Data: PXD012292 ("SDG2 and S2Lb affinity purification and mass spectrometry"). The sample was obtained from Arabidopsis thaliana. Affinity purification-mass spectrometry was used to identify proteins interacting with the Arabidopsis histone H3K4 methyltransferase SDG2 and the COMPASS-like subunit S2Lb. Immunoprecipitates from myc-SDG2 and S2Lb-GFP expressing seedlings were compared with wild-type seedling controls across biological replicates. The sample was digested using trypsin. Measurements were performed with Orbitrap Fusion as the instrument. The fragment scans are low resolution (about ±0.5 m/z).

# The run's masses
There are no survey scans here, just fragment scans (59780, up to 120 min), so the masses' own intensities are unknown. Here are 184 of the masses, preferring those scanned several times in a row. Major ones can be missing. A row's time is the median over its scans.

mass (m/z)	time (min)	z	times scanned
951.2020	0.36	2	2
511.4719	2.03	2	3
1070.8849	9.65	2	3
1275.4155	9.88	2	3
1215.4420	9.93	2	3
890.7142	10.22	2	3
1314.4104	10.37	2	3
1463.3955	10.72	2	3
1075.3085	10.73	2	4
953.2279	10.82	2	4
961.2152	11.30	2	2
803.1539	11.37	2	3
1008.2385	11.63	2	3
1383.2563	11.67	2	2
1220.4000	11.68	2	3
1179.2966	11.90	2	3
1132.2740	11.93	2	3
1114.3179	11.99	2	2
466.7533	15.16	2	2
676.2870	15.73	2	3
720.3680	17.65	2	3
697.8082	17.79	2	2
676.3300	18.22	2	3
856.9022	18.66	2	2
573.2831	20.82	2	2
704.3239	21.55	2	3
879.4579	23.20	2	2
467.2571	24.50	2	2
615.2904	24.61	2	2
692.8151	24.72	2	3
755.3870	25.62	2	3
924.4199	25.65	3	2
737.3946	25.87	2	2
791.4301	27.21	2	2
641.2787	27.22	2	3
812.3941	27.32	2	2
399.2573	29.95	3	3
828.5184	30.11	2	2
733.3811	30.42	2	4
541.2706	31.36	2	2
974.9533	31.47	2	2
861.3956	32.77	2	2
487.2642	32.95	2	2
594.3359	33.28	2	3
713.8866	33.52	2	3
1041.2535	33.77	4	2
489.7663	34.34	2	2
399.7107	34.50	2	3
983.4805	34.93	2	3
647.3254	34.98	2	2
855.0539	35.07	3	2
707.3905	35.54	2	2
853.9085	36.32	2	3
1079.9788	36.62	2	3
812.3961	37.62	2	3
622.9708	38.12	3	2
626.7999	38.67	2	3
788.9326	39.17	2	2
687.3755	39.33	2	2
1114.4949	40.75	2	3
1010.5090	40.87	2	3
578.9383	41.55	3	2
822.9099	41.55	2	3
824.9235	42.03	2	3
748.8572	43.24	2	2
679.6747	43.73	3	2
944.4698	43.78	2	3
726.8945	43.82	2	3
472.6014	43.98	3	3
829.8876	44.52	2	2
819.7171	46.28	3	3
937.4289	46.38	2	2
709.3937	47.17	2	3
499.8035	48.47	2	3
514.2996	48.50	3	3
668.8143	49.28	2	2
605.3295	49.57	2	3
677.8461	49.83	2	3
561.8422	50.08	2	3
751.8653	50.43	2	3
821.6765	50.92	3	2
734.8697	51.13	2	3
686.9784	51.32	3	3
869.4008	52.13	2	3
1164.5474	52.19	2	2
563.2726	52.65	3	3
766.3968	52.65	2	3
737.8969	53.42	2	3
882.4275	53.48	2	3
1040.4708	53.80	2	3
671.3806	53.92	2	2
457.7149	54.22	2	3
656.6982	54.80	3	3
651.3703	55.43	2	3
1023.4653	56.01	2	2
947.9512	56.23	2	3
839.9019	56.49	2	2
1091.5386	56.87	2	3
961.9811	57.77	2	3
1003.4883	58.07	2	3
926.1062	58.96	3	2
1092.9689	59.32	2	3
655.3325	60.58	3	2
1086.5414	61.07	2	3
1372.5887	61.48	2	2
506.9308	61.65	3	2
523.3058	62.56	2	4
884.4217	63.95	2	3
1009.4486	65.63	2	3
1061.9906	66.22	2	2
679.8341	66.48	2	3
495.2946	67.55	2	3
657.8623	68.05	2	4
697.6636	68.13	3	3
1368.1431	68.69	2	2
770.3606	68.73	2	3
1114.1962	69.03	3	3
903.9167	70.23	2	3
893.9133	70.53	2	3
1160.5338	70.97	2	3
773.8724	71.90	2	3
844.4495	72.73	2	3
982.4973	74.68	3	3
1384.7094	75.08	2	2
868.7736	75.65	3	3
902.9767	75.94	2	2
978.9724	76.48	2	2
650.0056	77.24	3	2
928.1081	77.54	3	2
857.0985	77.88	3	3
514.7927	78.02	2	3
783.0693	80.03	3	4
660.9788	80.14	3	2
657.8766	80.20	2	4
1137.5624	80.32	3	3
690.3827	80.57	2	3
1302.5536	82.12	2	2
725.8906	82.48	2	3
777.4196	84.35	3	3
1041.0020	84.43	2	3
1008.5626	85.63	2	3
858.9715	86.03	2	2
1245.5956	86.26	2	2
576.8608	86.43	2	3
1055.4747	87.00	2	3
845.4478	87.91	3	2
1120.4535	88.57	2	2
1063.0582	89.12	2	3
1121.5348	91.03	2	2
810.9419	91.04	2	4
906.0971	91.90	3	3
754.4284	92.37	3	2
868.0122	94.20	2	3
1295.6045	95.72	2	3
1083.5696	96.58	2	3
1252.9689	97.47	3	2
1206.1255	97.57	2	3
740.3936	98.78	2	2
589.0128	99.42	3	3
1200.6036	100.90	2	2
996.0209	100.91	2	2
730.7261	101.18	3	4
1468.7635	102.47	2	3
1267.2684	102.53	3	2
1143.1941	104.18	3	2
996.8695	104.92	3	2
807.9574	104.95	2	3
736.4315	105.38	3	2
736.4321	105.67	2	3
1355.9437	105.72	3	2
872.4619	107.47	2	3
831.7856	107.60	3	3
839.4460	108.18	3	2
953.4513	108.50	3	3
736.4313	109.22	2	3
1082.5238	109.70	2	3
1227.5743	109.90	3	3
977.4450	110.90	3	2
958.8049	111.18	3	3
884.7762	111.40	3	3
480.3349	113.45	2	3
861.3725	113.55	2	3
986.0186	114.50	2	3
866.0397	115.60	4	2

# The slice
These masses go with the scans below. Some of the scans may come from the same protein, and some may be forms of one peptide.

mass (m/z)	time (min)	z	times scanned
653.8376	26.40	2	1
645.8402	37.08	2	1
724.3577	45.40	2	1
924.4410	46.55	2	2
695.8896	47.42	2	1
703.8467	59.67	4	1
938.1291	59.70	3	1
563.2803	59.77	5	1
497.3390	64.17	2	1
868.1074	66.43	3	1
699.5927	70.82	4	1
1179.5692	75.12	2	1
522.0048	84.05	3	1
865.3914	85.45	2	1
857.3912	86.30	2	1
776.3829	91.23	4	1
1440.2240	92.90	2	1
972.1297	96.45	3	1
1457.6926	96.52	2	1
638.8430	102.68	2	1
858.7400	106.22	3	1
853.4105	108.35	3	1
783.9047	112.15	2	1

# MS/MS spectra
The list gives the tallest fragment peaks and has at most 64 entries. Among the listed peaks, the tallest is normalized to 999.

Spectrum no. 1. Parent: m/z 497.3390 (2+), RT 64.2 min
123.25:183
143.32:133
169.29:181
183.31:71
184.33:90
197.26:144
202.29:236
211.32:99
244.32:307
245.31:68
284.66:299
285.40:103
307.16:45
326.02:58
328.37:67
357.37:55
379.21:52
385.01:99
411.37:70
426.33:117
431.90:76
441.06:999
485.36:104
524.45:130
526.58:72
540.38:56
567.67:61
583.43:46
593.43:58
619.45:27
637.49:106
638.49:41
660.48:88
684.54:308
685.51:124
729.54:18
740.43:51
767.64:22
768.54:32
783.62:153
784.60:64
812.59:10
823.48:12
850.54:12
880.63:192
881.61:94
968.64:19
Candidate: IPVTIIIPK, probability 99%
Fragment assignments: 183.31 [a2], 211.32 [b2], 244.32 [y2], 357.37 [y3], 411.37 [b4], 431.90 [y8-H2O²⁺], 441.06 [y8²⁺], 524.45 [b5], 583.43 [y5], 619.45 [b6-H2O], 637.49 [b6], 638.49 [b6 iso1], 684.54 [y6], 685.51 [y6 iso1], 783.62 [y7], 784.60 [y7 iso1], 880.63 [y8], 881.61 [y8 iso1]

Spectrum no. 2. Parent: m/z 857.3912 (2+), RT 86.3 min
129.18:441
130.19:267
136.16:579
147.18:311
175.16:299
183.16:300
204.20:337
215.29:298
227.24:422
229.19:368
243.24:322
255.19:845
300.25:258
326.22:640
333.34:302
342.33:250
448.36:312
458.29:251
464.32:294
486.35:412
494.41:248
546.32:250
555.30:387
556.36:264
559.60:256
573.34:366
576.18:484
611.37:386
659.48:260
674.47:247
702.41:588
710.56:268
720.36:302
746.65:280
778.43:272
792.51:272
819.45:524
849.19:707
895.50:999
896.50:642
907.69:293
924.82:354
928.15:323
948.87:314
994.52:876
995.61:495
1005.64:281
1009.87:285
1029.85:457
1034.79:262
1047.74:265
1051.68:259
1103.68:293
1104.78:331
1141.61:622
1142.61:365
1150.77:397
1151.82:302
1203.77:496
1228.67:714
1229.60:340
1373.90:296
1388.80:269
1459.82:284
Candidate: [Delta:H(2)C(2)]-LDAC[Carbamidomethyl]SFVANVYDEGK, probability 90%
Fragment assignments: 129.18 [y1-H2O], 136.16 [Y immonium], 147.18 [y1], 204.20 [y2], 227.24 [a2], 255.19 [b2], 326.22 [b3], 333.34 [y3], 448.36 [y4], 458.29 [a4], 486.35 [b4], 555.30 [b5-H2O], 573.34 [b5], 611.37 [y5], 702.41 [b6-H2O], 710.56 [y6], 720.36 [b6], 819.45 [b7], 895.50 [y8], 896.50 [y8 iso1], 994.52 [y9], 995.61 [y9 iso1], 1103.68 [b10], 1141.61 [y10], 1142.61 [y10 iso1], 1228.67 [y11], 1229.60 [y11 iso1], 1388.80 [y12], 1459.82 [y13]

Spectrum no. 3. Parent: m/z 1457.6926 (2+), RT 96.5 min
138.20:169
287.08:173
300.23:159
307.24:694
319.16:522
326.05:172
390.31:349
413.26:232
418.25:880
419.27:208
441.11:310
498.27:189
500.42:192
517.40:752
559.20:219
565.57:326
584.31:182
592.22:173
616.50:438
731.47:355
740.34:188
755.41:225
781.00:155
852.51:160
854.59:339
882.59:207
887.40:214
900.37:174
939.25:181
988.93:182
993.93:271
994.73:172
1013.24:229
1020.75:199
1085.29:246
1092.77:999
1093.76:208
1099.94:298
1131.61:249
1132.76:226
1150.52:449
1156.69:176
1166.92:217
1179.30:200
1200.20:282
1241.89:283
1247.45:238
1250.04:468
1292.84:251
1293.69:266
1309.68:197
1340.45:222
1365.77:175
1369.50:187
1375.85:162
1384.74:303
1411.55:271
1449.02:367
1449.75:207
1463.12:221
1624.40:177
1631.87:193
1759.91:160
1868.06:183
Candidate: GFNVVVDPTNLGDGVHYFEVYGIDC[Carbamidomethyl]K, probability 99%
Fragment assignments: 307.24 [y2], 319.16 [b3], 390.31 [a4], 418.25 [b4], 419.27 [b4 iso1], 500.42 [b5-NH3], 517.40 [b5], 592.22 [y5], 616.50 [b6], 731.47 [b7], 755.41 [y6], 854.59 [y7], 1092.77 [y19²⁺], 1156.69 [b11], 1293.69 [y10], 1384.74 [b25²⁺], 1449.02 [parent-H2O²⁺]

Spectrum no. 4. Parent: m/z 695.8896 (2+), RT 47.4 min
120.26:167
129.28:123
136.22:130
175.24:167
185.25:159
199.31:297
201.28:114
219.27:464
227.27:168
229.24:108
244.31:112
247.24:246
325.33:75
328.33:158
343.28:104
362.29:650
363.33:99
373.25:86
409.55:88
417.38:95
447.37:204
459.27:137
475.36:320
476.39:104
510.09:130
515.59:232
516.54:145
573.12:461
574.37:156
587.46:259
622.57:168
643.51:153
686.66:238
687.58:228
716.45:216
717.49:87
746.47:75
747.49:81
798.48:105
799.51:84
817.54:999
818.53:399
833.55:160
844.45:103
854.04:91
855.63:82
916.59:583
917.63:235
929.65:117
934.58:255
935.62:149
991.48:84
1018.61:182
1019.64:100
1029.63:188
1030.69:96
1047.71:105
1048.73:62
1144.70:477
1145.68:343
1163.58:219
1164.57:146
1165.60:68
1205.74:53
Candidate: FVDLVTEAVNKR, probability 99%
Fragment assignments: 175.24 [y1], 219.27 [a2], 229.24 [b2-H2O], 247.24 [b2], 362.29 [b3], 363.33 [b3 iso1], 409.55 [y7²⁺], 417.38 [y3], 447.37 [a4], 475.36 [b4], 476.39 [b4 iso1], 515.59 [y9²⁺], 573.12 [y10²⁺], 574.37 [b5], 587.46 [y5], 622.57 [y11²⁺], 716.45 [y6], 717.49 [y6 iso1], 817.54 [y7], 818.53 [y7 iso1], 916.59 [y8], 917.63 [y8 iso1], 1029.63 [y9], 1030.69 [y9 iso1], 1144.70 [y10], 1145.68 [y10 iso1]

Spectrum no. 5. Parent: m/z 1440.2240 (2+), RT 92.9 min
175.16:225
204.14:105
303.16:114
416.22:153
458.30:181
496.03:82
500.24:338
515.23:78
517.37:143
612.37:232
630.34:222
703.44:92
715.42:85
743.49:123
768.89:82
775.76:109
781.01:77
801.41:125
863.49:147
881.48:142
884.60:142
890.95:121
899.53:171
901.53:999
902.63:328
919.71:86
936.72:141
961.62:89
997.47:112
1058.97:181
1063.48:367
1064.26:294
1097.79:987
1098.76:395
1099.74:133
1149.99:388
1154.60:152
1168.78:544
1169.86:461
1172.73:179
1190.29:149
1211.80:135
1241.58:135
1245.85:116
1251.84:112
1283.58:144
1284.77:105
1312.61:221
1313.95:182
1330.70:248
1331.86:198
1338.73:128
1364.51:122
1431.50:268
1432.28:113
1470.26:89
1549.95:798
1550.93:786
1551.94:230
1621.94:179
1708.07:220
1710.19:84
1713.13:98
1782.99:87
Candidate: GPTSDGDLGVC[Carbamidomethyl]ISAPGGAVAPVPTWTLQR, probability 99%
Fragment assignments: 175.16 [y1], 303.16 [y2], 416.22 [y3], 458.30 [b5], 515.23 [b6], 517.37 [y4], 612.37 [b7-H2O], 630.34 [b7], 703.44 [y5], 715.42 [a8], 743.49 [b8], 775.76 [y15²⁺], 881.48 [b10-H2O], 884.60 [y7-NH3], 899.53 [b10], 901.53 [y7], 902.63 [y7 iso1], 1097.79 [y9], 1098.76 [y9 iso1], 1154.60 [b12-H2O], 1168.78 [y10], 1169.86 [y10 iso1], 1172.73 [b12], 1211.80 [y24²⁺], 1241.58 [b13-H2O], 1330.70 [b14], 1331.86 [b14 iso1], 1338.73 [y12], 1431.50 [parent-H2O²⁺], 1549.95 [y15], 1550.93 [y15 iso1], 1708.07 [y17], 1782.99 [b20]

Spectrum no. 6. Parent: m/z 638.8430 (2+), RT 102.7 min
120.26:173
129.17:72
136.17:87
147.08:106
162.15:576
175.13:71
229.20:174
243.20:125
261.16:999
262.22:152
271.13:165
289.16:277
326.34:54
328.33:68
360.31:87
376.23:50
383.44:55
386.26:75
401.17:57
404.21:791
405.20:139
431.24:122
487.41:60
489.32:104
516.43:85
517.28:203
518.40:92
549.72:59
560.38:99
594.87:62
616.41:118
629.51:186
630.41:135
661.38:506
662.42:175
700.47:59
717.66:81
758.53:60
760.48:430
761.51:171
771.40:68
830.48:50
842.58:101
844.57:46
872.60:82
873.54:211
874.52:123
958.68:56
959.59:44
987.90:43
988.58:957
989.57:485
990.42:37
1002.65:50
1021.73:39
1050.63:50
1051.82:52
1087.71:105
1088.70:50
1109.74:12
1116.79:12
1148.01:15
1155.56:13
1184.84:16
Candidate: [Acetyl]-FVDLVTEAVNK, probability 85%; alternatively none of these, probability 15%
Fragment assignments: 120.26 [F immonium], 129.17 [y1-H2O], 147.08 [y1], 162.15 [a1], 243.20 [y2-H2O], 261.16 [y2 or a2], 271.13 [b2-H2O], 289.16 [b2], 360.31 [y3], 376.23 [a3], 386.26 [b3-H2O], 404.21 [b3], 405.20 [b3 iso1], 431.24 [y4], 489.32 [a4], 517.28 [b4], 518.40 [b4 iso1], 560.38 [y5], 616.41 [b5], 661.38 [y6], 662.42 [y6 iso1], 760.48 [y7], 761.51 [y7 iso1], 873.54 [y8], 874.52 [y8 iso1], 988.58 [y9], 989.57 [y9 iso1], 1087.71 [y10], 1088.70 [y10 iso1]

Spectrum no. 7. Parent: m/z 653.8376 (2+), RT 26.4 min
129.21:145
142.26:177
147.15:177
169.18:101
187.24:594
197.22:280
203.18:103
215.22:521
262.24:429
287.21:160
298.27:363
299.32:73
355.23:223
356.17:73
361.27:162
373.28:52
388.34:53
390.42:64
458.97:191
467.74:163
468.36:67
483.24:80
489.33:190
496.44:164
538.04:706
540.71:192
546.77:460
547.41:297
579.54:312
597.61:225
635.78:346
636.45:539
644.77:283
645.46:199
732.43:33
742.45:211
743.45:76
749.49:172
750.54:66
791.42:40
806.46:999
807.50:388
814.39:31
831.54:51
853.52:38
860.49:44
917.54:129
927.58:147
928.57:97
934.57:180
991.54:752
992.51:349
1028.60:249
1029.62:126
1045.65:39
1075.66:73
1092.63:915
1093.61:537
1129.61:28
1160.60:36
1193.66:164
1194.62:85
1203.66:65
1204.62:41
Candidate: LTTGQGLM[Oxidation]QVDK, probability 99%
Fragment assignments: 129.21 [y1-H2O], 147.15 [y1], 187.24 [a2], 197.22 [b2-H2O], 215.22 [b2], 262.24 [y2], 298.27 [b3-H2O], 355.23 [b4-H2O], 356.17 [b4-H2O iso1], 361.27 [y3], 373.28 [b4], 458.97 [y8-H2O²⁺], 467.74 [y8²⁺], 483.24 [b5-H2O], 489.33 [y4], 496.44 [y9²⁺], 546.77 [y10²⁺], 597.61 [y11²⁺], 636.45 [y5], 644.77 [parent-H2O²⁺], 732.43 [y6-NH3], 749.49 [y6], 750.54 [y6 iso1], 806.46 [y7], 807.50 [y7 iso1], 917.54 [y8-NH3], 934.57 [y8], 991.54 [y9], 992.51 [y9 iso1], 1028.60 [b10-NH3], 1029.62 [b10-NH3 iso1], 1045.65 [b10], 1075.66 [y10-NH3], 1092.63 [y10], 1093.61 [y10 iso1], 1160.60 [b11], 1193.66 [y11], 1194.62 [y11 iso1]

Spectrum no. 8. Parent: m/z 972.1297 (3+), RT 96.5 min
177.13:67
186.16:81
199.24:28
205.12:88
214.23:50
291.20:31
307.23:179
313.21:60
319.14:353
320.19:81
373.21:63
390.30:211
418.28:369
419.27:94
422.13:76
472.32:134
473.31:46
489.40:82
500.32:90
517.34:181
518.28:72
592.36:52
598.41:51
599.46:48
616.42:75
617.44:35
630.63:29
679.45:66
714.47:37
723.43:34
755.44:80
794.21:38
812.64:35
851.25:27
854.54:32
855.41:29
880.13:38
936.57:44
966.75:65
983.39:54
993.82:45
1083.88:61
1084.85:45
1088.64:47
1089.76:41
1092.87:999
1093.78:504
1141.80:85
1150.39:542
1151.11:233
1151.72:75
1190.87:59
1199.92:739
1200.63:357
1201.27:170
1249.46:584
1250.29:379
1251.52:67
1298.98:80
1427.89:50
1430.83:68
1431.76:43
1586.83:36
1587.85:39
Same neutral mass as scan 3, in a different charge state and at about the same time. The peaks in common include scan 3's b4, b5, b6, y2, y5, y6, y7 and y19²⁺.
Candidate: GFNVVVDPTNLGDGVHYFEVYGIDC[Carbamidomethyl]K, probability 99%
Fragment assignments: 177.13 [a2], 205.12 [b2], 291.20 [a3], 307.23 [y2], 319.14 [b3], 390.30 [a4], 418.28 [b4], 419.27 [b4 iso1], 422.13 [y3], 489.40 [a5], 500.32 [b5-NH3], 517.34 [b5], 592.36 [y5], 598.41 [b6-H2O], 616.42 [b6], 617.44 [b6 iso1], 714.47 [b7-NH3], 755.44 [y6], 854.54 [y7], 880.13 [y15²⁺], 936.57 [y16²⁺], 983.39 [y8], 1092.87 [y19²⁺], 1141.80 [y20-NH3²⁺], 1150.39 [y20²⁺], 1199.92 [y21²⁺], 1249.46 [y22²⁺], 1430.83 [y11], 1431.76 [y11 iso1], 1586.83 [y13], 1587.85 [y13 iso1]

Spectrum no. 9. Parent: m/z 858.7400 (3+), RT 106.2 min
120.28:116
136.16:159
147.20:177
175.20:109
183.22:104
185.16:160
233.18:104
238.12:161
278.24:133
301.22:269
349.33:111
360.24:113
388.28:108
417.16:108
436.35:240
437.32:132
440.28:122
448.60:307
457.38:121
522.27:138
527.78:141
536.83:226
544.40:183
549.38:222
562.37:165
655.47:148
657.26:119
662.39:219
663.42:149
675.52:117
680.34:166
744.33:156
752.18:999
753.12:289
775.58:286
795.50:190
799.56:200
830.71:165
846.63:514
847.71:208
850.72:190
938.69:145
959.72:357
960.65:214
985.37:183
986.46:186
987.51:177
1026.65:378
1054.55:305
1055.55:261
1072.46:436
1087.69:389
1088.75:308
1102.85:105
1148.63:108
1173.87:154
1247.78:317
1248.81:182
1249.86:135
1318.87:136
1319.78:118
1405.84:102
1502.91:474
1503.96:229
Candidate: MLM[Dioxidation]NGTSM[Oxidation]ASPSAC[Carbamidomethyl]GAIALLLSAMK, probability 65%; alternatively M[Dioxidation]LMNGTSM[Oxidation]ASPSAC[Carbamidomethyl]GAIALLLSAMK, probability 20%; alternatively none of these, probability 15%
Too few site-determining ions to place the modification firmly.
Fragment assignments, taking the likeliest candidate: 147.20 [y1], 175.20 [y3²⁺], 278.24 [y2], 349.33 [y3], 436.35 [y4], 522.27 [b4], 536.83 [b10²⁺], 544.40 [y11²⁺], 549.38 [y5], 562.37 [b5-NH3], 655.47 [b13-H2O²⁺], 662.39 [y6 or b6-H2O], 680.34 [b6], 744.33 [b14²⁺], 752.18 [y15²⁺], 775.58 [y7], 795.50 [y16²⁺], 799.56 [b16-H2O²⁺], 846.63 [y8], 847.71 [y8 iso1], 959.72 [y9], 960.65 [y9 iso1], 985.37 [b9], 1026.65 [y21²⁺], 1054.55 [b10-H2O], 1072.46 [b10], 1087.69 [y11], 1088.75 [y11 iso1], 1247.78 [y12], 1248.81 [y12 iso1], 1318.87 [y13], 1319.78 [y13 iso1], 1405.84 [y14], 1502.91 [y15], 1503.96 [y15 iso1]

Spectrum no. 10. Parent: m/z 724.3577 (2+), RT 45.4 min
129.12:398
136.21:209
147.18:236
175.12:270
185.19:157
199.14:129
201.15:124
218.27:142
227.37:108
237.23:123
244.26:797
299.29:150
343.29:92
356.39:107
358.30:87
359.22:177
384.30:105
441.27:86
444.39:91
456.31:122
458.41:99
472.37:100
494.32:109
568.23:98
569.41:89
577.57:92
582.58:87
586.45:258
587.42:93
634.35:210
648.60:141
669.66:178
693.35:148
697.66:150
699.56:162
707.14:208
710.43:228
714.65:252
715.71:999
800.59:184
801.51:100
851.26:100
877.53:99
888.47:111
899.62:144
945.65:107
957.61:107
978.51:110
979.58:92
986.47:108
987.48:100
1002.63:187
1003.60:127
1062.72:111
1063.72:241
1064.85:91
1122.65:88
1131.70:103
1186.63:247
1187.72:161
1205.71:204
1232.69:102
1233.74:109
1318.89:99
Candidate: QSTEW[Oxidation]TIQVDPK, probability 70%; alternatively none of these, probability 30%
Fragment assignments: 129.12 [y1-H2O], 147.18 [y1], 199.14 [b2-NH3], 244.26 [y2], 299.29 [b3-H2O], 359.22 [y3], 458.41 [y4], 586.45 [y5], 587.42 [y5 iso1], 699.56 [y6], 715.71 [parent-H2O²⁺], 800.59 [y7], 801.51 [y7 iso1], 1002.63 [y8], 1003.60 [y8 iso1], 1131.70 [y9], 1186.63 [b10-H2O], 1187.72 [b10-H2O iso1], 1232.69 [y10]

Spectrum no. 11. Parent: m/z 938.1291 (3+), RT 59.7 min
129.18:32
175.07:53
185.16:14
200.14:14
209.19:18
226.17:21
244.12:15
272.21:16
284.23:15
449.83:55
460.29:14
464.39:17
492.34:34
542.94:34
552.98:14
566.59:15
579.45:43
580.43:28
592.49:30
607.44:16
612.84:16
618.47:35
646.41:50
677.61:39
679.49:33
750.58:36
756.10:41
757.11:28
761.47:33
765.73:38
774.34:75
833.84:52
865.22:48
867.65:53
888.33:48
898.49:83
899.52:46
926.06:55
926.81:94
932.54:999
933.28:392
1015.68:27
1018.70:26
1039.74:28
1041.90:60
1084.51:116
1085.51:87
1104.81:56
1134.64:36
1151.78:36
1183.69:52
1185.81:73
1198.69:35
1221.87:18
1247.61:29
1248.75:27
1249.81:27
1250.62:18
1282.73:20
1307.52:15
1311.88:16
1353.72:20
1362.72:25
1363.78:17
Candidate: QADKYEDKGPVIDAVVWHDGEVWR, probability 99%
Fragment assignments: 175.07 [y1], 200.14 [b2], 449.83 [y7²⁺], 460.29 [y3], 542.94 [y8²⁺], 592.49 [y9²⁺], 646.41 [y5], 761.47 [y6], 865.22 [b16²⁺], 898.49 [y7], 899.52 [y7 iso1], 932.54 [parent-H2O³⁺], 1039.74 [y18²⁺], 1084.51 [y8], 1085.51 [y8 iso1], 1183.69 [y9], 1185.81 [y20²⁺], 1282.73 [y10], 1353.72 [y11]

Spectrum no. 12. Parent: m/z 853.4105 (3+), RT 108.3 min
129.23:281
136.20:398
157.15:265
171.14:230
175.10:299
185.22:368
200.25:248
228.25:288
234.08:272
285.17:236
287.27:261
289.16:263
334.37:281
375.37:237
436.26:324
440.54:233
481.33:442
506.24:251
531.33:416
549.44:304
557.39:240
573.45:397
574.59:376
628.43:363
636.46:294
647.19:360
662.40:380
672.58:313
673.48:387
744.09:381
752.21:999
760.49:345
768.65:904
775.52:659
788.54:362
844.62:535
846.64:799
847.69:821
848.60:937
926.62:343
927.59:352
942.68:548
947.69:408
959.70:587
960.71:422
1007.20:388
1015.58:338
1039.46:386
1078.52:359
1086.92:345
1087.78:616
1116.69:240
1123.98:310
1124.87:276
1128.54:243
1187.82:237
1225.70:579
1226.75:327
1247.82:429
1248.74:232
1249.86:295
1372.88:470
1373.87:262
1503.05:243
Candidate: MLM[Oxidation]NGTSM[Oxidation]ASPSAC[Carbamidomethyl]GAIALLLSAMK, probability 70%; alternatively M[Oxidation]LMNGTSM[Oxidation]ASPSAC[Carbamidomethyl]GAIALLLSAMK, probability 25%
Too few site-determining ions to place the modification firmly.
Fragment assignments, taking the likeliest candidate: 129.23 [y1-H2O], 175.10 [y3²⁺], 228.25 [b2-NH3], 436.26 [y4], 506.24 [b4], 549.44 [y5], 636.46 [a6], 662.40 [y6], 752.21 [y15²⁺], 775.52 [y7], 846.64 [y8], 847.69 [parent-H2O³⁺], 959.70 [y9], 960.71 [y9 iso1], 1039.46 [b10-NH3], 1087.78 [y11], 1247.82 [y12], 1248.74 [y12 iso1], 1503.05 [y15]

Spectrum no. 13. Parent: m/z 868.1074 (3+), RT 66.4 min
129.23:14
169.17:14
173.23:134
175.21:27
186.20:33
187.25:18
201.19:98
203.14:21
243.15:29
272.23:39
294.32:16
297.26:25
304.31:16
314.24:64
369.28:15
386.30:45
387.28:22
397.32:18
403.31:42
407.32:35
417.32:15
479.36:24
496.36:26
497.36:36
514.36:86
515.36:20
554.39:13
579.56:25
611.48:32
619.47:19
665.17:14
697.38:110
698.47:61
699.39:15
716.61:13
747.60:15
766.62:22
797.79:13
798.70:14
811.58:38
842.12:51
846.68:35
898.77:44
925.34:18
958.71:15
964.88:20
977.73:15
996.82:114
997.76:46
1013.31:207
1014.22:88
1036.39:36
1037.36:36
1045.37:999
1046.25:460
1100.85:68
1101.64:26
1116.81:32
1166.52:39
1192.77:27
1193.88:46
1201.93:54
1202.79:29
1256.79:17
Candidate: TVANQPPVISFQQM[Oxidation]SFISGHIER, probability 99%
Fragment assignments: 173.23 [a2], 175.21 [y1], 201.19 [b2], 272.23 [b3], 386.30 [b4], 417.32 [y3], 496.36 [b5-H2O], 497.36 [b5-NH3], 514.36 [b5], 515.36 [b5 iso1], 554.39 [y4], 811.58 [y7], 842.12 [y14²⁺], 898.77 [y15²⁺], 996.82 [y17²⁺ or b18²⁺], 1045.37 [y18²⁺], 1201.93 [y21²⁺]

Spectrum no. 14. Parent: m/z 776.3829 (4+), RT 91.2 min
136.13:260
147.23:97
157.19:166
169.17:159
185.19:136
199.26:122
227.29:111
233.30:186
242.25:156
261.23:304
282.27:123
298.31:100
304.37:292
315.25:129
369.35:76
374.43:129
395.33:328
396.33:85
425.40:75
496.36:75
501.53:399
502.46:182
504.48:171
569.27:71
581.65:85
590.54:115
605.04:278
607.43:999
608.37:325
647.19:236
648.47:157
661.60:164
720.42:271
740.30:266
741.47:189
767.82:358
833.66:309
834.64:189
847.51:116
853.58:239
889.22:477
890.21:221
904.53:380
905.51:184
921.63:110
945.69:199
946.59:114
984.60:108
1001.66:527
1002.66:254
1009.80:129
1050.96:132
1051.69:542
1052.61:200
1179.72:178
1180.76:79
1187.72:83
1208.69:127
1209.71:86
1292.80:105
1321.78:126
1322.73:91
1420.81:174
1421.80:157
Candidate: ALIAALEHNC[Carbamidomethyl]DLVNMSYGEPALLPDYGR, probability 99%
Fragment assignments: 136.13 [Y immonium], 157.19 [a2 or y1-H2O], 185.19 [b2], 298.31 [b3], 304.37 [y5²⁺], 369.35 [b4], 395.33 [y3], 396.33 [y3 iso1], 501.53 [y9²⁺], 605.04 [b11²⁺], 607.43 [y5], 608.37 [y5 iso1], 661.60 [b12²⁺], 720.42 [y6], 767.82 [b14²⁺], 833.66 [b15²⁺ or y7], 904.53 [y8], 905.51 [y8 iso1], 984.60 [y9-NH3], 1001.66 [y9], 1002.66 [y9 iso1], 1051.69 [b19²⁺], 1187.72 [y11], 1208.69 [b11], 1209.71 [b11 iso1], 1321.78 [b12], 1322.73 [b12 iso1], 1420.81 [b13], 1421.80 [b13 iso1]

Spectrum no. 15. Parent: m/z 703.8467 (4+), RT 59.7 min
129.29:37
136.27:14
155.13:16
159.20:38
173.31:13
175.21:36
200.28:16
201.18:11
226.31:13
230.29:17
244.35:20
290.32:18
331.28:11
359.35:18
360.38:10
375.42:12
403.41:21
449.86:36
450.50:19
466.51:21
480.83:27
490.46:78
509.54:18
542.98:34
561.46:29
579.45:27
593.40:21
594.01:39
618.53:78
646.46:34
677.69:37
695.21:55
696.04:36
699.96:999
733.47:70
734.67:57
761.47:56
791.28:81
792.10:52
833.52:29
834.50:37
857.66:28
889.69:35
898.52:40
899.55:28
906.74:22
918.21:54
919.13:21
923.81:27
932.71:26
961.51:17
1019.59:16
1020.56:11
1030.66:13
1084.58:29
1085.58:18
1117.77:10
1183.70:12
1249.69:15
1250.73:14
Same neutral mass as scan 11, in a different charge state and at about the same time. The peaks in common include scan 11's y1, y5, y6, y7, y7²⁺, y8 and y8²⁺.
Candidate: QADKYEDKGPVIDAVVWHDGEVWR, probability 99%
Fragment assignments: 159.20 [W immonium], 175.21 [y1], 449.86 [y7²⁺], 542.98 [y8²⁺], 646.46 [y5], 761.47 [y6], 898.52 [y7], 899.55 [y7 iso1], 918.21 [y16²⁺], 1084.58 [y8], 1085.58 [y8 iso1]

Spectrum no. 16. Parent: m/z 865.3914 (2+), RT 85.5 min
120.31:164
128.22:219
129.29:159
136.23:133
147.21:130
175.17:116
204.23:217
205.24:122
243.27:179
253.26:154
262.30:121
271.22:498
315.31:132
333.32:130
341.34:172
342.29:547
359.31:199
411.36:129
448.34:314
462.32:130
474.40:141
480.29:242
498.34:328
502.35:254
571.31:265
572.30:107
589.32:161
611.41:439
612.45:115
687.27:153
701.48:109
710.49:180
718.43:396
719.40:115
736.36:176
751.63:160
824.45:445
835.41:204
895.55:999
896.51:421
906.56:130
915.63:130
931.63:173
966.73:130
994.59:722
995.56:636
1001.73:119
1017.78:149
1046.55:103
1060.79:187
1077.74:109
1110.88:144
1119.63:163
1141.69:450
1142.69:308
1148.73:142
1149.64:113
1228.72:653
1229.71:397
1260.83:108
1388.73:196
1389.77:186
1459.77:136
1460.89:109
Against scan 2, this peptide measures about 16.00 Da heavier. Shared peaks include that scan's y5, y6, y8, y9, y10, y11, y12 and y13. Moved by the same mass: scan 2's b2 to 271.22, b3 to 342.29, b4 to 502.35, b5 to 589.32, b6 to 736.36.
Candidate: [Acetyl]-LDAC[Carbamidomethyl]SFVANVYDEGK, probability 85%; alternatively none of these, probability 15%
Fragment assignments: 120.31 [F immonium], 128.22 [a1], 136.23 [Y immonium], 147.21 [y1], 204.23 [y2], 243.27 [a2], 253.26 [b2-H2O], 271.22 [b2], 315.31 [y3-H2O], 333.32 [y3], 342.29 [b3], 448.34 [y4], 474.40 [a4], 502.35 [b4], 571.31 [b5-H2O], 572.30 [b5-H2O iso1], 589.32 [b5], 611.41 [y5], 612.45 [y5 iso1], 710.49 [y6], 718.43 [b6-H2O], 719.40 [b6-H2O iso1], 736.36 [b6], 824.45 [y7], 835.41 [b7], 895.55 [y8], 896.51 [y8 iso1], 906.56 [b8], 994.59 [y9], 1119.63 [b10], 1141.69 [y10], 1142.69 [y10 iso1], 1228.72 [y11], 1229.71 [y11 iso1], 1388.73 [y12], 1389.77 [y12 iso1], 1459.77 [y13], 1460.89 [y13 iso1]

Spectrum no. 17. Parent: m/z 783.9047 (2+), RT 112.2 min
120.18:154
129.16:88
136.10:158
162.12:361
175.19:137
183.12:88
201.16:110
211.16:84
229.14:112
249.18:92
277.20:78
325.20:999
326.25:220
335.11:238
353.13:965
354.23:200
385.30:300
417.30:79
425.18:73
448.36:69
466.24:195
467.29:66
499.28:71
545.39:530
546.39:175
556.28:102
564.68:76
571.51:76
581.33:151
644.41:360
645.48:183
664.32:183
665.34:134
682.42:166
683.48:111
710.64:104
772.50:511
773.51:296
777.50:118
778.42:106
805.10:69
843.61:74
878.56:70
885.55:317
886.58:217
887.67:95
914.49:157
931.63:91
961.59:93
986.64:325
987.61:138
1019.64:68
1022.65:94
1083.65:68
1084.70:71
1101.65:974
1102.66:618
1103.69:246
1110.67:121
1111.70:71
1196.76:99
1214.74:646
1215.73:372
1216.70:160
Candidate: [Acetyl]-FYIDTLQVC[Carbamidomethyl]PLR, probability 70%; alternatively none of these, probability 30%
Fragment assignments: 120.18 [F immonium], 136.10 [Y immonium], 162.12 [a1], 175.19 [y1], 325.20 [a2], 335.11 [b2-H2O], 353.13 [b2], 354.23 [b2 iso1], 385.30 [y3], 448.36 [b3-H2O], 466.24 [b3], 467.29 [b3 iso1], 545.39 [y4], 546.39 [y4 iso1], 581.33 [b4], 644.41 [y5], 645.48 [y5 iso1], 664.32 [b5-H2O], 682.42 [b5], 772.50 [y6], 773.51 [y6 iso1], 777.50 [b6-H2O], 885.55 [y7], 886.58 [y7 iso1], 986.64 [y8], 987.61 [y8 iso1], 1022.65 [b8], 1083.65 [y9-H2O], 1084.70 [y9-NH3], 1101.65 [y9], 1102.66 [y9 iso1], 1196.76 [y10-H2O], 1214.74 [y10], 1215.73 [y10 iso1]

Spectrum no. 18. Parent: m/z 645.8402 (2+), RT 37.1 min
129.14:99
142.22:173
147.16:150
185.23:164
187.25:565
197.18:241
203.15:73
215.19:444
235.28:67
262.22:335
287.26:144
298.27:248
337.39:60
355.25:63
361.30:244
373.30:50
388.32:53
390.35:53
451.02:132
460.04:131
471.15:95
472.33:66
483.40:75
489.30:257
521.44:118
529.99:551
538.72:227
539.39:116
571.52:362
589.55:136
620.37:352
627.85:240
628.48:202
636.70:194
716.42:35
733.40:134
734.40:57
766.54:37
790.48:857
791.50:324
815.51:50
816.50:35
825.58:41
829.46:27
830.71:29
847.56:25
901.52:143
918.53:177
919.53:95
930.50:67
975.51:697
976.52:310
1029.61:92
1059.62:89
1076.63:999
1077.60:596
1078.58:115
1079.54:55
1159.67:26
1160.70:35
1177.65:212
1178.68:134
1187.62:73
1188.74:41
Against scan 7, the neutral mass is about 15.99 Da lighter. Shared peaks include scan 7's b2, b4, y1, y2, y3 and y4. Moved by the same mass: scan 7's b10 to 1029.61, y5 to 620.37, y6 to 733.40, y7 to 790.48, y8 to 918.53.
Candidate: LTTGQGLMQVDK, probability 99%
Fragment assignments: 129.14 [y1-H2O], 147.16 [y1], 187.25 [a2], 197.18 [b2-H2O], 215.19 [b2], 262.22 [y2], 298.27 [b3-H2O], 355.25 [b4-H2O], 361.30 [y3], 373.30 [b4], 451.02 [y8-H2O²⁺], 460.04 [y8²⁺], 483.40 [b5-H2O], 489.30 [y4], 529.99 [y10-H2O²⁺], 589.55 [y11²⁺], 620.37 [y5], 636.70 [parent-H2O²⁺], 716.42 [y6-NH3], 733.40 [y6], 734.40 [y6 iso1], 790.48 [y7], 791.50 [y7 iso1], 901.52 [y8-NH3], 918.53 [y8], 919.53 [y8 iso1], 930.50 [b9], 975.51 [y9], 976.52 [y9 iso1], 1029.61 [b10], 1059.62 [y10-NH3], 1076.63 [y10], 1077.60 [y10 iso1], 1159.67 [y11-H2O], 1160.70 [y11-NH3], 1177.65 [y11], 1178.68 [y11 iso1]

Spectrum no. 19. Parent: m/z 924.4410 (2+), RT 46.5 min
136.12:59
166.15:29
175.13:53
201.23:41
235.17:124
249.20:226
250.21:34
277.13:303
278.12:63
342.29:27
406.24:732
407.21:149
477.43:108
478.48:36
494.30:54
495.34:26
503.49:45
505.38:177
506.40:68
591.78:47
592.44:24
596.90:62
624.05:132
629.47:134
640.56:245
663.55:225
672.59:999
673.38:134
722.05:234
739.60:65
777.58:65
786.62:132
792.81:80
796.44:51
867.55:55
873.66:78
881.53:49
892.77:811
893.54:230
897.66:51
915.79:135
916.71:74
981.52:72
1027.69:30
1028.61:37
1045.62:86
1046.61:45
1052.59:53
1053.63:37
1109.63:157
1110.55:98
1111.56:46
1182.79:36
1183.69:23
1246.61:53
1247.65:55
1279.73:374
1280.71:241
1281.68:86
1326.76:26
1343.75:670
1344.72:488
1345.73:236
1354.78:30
Candidate: YIEVPHGATWAEATM[Oxidation]R, probability 99%
Fragment assignments: 175.13 [y1], 249.20 [a2], 277.13 [b2], 406.24 [b3], 407.21 [b3 iso1], 477.43 [a4], 494.30 [y4], 505.38 [b4], 506.40 [b4 iso1], 624.05 [y11²⁺], 663.55 [y12-H2O²⁺], 672.59 [y12²⁺], 722.05 [y13²⁺], 739.60 [b6], 786.62 [y14²⁺], 796.44 [b7], 867.55 [b8], 915.79 [parent-H2O²⁺], 981.52 [y8], 1052.59 [y9], 1053.63 [y9 iso1], 1109.63 [y10], 1110.55 [y10 iso1], 1246.61 [y11], 1343.75 [y12], 1344.72 [y12 iso1], 1354.78 [b12]

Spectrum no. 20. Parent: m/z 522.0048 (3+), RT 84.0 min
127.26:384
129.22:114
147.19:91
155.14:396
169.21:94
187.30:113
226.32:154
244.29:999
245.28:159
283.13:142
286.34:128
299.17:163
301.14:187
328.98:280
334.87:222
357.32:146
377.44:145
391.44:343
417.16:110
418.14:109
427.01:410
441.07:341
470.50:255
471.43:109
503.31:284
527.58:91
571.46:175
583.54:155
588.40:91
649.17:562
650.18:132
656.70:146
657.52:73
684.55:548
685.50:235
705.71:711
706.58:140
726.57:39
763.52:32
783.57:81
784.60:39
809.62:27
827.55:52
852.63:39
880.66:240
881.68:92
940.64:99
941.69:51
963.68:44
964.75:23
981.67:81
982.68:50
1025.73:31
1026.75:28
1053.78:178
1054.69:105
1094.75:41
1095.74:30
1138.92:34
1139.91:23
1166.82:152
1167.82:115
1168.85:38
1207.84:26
Against scan 1, this peptide measures about 570.33 Da heavier. The peaks in common include that scan's y2, y3, y5 and y7. Moved by the same mass: that scan's b4 to 981.67 (b9 here), b5 to 1094.75 (b10 here), b6 to 1207.84 (b11 here).
Candidate: GPLFRIPVTIIIPK, probability 99%
Fragment assignments: 127.26 [a2], 129.22 [y1-H2O], 147.19 [y1], 155.14 [b2], 226.32 [y2-H2O], 244.29 [y2], 286.34 [b5²⁺], 357.32 [y3], 391.44 [b7²⁺], 441.07 [y8²⁺ or b8²⁺], 470.50 [y4], 471.43 [y4 iso1], 503.31 [y13³⁺], 571.46 [b5], 583.54 [y5], 649.17 [y11²⁺], 684.55 [y6 or b6], 705.71 [y12²⁺], 763.52 [b7-H2O], 783.57 [y7], 784.60 [y7 iso1], 880.66 [y8 or b8], 963.68 [b9-H2O], 964.75 [b9-H2O iso1], 981.67 [b9], 982.68 [b9 iso1], 1094.75 [b10], 1095.74 [b10 iso1], 1207.84 [b11]

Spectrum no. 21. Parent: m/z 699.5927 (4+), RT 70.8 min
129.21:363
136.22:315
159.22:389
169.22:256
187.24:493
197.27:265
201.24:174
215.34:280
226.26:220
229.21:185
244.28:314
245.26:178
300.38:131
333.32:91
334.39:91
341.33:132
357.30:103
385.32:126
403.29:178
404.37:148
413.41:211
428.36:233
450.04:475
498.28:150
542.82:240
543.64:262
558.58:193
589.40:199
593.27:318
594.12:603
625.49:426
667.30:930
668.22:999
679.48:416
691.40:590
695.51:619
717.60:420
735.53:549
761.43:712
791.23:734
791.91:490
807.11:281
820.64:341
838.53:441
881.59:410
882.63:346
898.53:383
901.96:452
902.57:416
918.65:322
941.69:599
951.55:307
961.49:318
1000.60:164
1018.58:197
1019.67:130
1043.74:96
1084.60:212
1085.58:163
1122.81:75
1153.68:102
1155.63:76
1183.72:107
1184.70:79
Against scan 15, this peptide measures about 17.02 Da lighter. The peaks in common include that scan's y6, y7, y8 and y8²⁺.
Candidate: [Gln->pyro-Glu]-QADKYEDKGPVIDAVVWHDGEVWR, probability 90%
Fragment assignments: 136.22 [Y immonium], 159.22 [W immonium], 542.82 [y8²⁺], 558.58 [b10²⁺], 589.40 [y4 or b5], 717.60 [b19³⁺], 761.43 [y6], 807.11 [b15²⁺], 898.53 [y7], 961.49 [b8], 1084.60 [y8], 1085.58 [y8 iso1], 1183.72 [y9], 1184.70 [y9 iso1]

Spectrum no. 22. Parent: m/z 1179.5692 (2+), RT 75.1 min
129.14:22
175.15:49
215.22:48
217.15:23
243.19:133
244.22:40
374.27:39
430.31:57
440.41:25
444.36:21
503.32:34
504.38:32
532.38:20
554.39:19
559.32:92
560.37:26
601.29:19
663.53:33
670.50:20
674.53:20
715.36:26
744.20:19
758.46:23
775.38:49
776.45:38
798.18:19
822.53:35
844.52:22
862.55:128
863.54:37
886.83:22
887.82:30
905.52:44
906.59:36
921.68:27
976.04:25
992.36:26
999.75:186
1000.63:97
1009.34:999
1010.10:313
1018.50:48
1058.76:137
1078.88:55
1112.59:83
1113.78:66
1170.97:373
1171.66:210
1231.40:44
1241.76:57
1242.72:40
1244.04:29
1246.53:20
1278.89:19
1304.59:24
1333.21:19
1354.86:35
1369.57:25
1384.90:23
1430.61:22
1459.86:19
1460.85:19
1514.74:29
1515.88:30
Candidate: ELVPFEEC[Carbamidomethyl]LELHSTDEGVVR, probability 99%
Fragment assignments: 175.15 [y1], 215.22 [a2], 243.19 [b2], 430.31 [y4], 559.32 [y5], 560.37 [y5 iso1], 674.53 [y6], 715.36 [b6], 775.38 [y7], 822.53 [y14²⁺], 862.55 [y8], 863.54 [y8 iso1], 999.75 [y9 or y17-H2O²⁺], 1009.34 [y17²⁺], 1058.76 [y18²⁺], 1112.59 [y10], 1113.78 [y10 iso1], 1170.97 [parent-H2O²⁺], 1241.76 [y11], 1242.72 [y11 iso1], 1246.53 [b10], 1354.86 [y12], 1514.74 [y13], 1515.88 [y13 iso1]

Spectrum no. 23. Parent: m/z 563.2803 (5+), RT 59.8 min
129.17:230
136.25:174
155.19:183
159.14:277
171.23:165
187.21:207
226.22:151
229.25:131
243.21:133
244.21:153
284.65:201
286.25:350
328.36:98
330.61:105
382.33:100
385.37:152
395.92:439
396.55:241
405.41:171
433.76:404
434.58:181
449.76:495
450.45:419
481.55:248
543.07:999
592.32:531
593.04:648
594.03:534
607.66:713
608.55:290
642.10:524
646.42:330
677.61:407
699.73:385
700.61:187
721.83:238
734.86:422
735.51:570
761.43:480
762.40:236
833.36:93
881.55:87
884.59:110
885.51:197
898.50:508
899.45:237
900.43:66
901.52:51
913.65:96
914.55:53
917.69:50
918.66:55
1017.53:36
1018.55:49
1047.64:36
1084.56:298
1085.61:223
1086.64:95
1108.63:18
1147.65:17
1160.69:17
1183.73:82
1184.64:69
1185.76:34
Same neutral mass as scan 11, in a different charge state and at about the same time. The peaks in common include scan 11's y5, y6, y7, y7²⁺, y8, y8²⁺, y9 and y9²⁺.
Candidate: QADKYEDKGPVIDAVVWHDGEVWR, probability 98%
Fragment assignments: 136.25 [Y immonium], 159.14 [W immonium], 449.76 [y7²⁺], 543.07 [y8²⁺], 592.32 [y9²⁺], 642.10 [y10²⁺], 646.42 [y5], 677.61 [y11²⁺], 734.86 [y12²⁺], 761.43 [y6], 762.40 [y6 iso1], 833.36 [b7-NH3], 898.50 [y7], 899.45 [y7 iso1], 1018.55 [b9-NH3], 1084.56 [y8], 1085.61 [y8 iso1], 1183.73 [y9], 1184.64 [y9 iso1]

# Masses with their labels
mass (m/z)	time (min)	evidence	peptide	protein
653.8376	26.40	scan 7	LTTGQGLM[Oxidation]QVDK	TPP2
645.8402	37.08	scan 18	LTTGQGLMQVDK	TPP2
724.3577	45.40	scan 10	QSTEW[Oxidation]TIQVDPK (uncertain)	TPP2, if the peptide is right
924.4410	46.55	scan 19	YIEVPHGATWAEATM[Oxidation]R	TPP2
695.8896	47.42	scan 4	FVDLVTEAVNKR	TPP2
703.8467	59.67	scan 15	QADKYEDKGPVIDAVVWHDGEVWR	TPP2
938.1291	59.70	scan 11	QADKYEDKGPVIDAVVWHDGEVWR	TPP2
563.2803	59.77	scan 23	QADKYEDKGPVIDAVVWHDGEVWR	TPP2
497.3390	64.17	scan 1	IPVTIIIPK	TPP2
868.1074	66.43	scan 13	TVANQPPVISFQQM[Oxidation]SFISGHIER	TPP2
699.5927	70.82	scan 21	[Gln->pyro-Glu]-QADKYEDKGPVIDAVVWHDGEVWR	TPP2
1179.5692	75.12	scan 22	ELVPFEEC[Carbamidomethyl]LELHSTDEGVVR	TPP2
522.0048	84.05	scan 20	GPLFRIPVTIIIPK	TPP2
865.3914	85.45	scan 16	[Acetyl]-LDAC[Carbamidomethyl]SFVANVYDEGK	TPP2
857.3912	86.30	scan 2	[Delta:H(2)C(2)]-LDAC[Carbamidomethyl]SFVANVYDEGK	TPP2
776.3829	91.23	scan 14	ALIAALEHNC[Carbamidomethyl]DLVNMSYGEPALLPDYGR	TPP2
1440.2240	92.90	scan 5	GPTSDGDLGVC[Carbamidomethyl]ISAPGGAVAPVPTWTLQR	TPP2
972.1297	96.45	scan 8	GFNVVVDPTNLGDGVHYFEVYGIDC[Carbamidomethyl]K	TPP2
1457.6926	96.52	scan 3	GFNVVVDPTNLGDGVHYFEVYGIDC[Carbamidomethyl]K	TPP2
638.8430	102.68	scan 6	[Acetyl]-FVDLVTEAVNK	TPP2
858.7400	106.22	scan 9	MLM[Dioxidation]NGTSM[Oxidation]ASPSAC[Carbamidomethyl]GAIALLLSAMK (site uncertain)	TPP2
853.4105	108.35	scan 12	MLM[Oxidation]NGTSM[Oxidation]ASPSAC[Carbamidomethyl]GAIALLLSAMK (site uncertain)	TPP2
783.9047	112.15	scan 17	[Acetyl]-FYIDTLQVC[Carbamidomethyl]PLR (uncertain)	TPP2, if the peptide is right

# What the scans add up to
- Scans 1, 2, 3, 4, 5, 6, 7, 8, 9, 11, 12, 13, 14, 15, 16, 18, 19, 20, 21, 22 and 23: 14 peptides of Tripeptidyl-peptidase 2 (TPP2, F4JVN6). These scans cover residues 286-309, 347-361, 421-460, 522-550, 552-576, 606-617, 681-700, 713-738, 743-779 and 781-796 of its 1380 residues. Scans 10 and 17 may belong here too.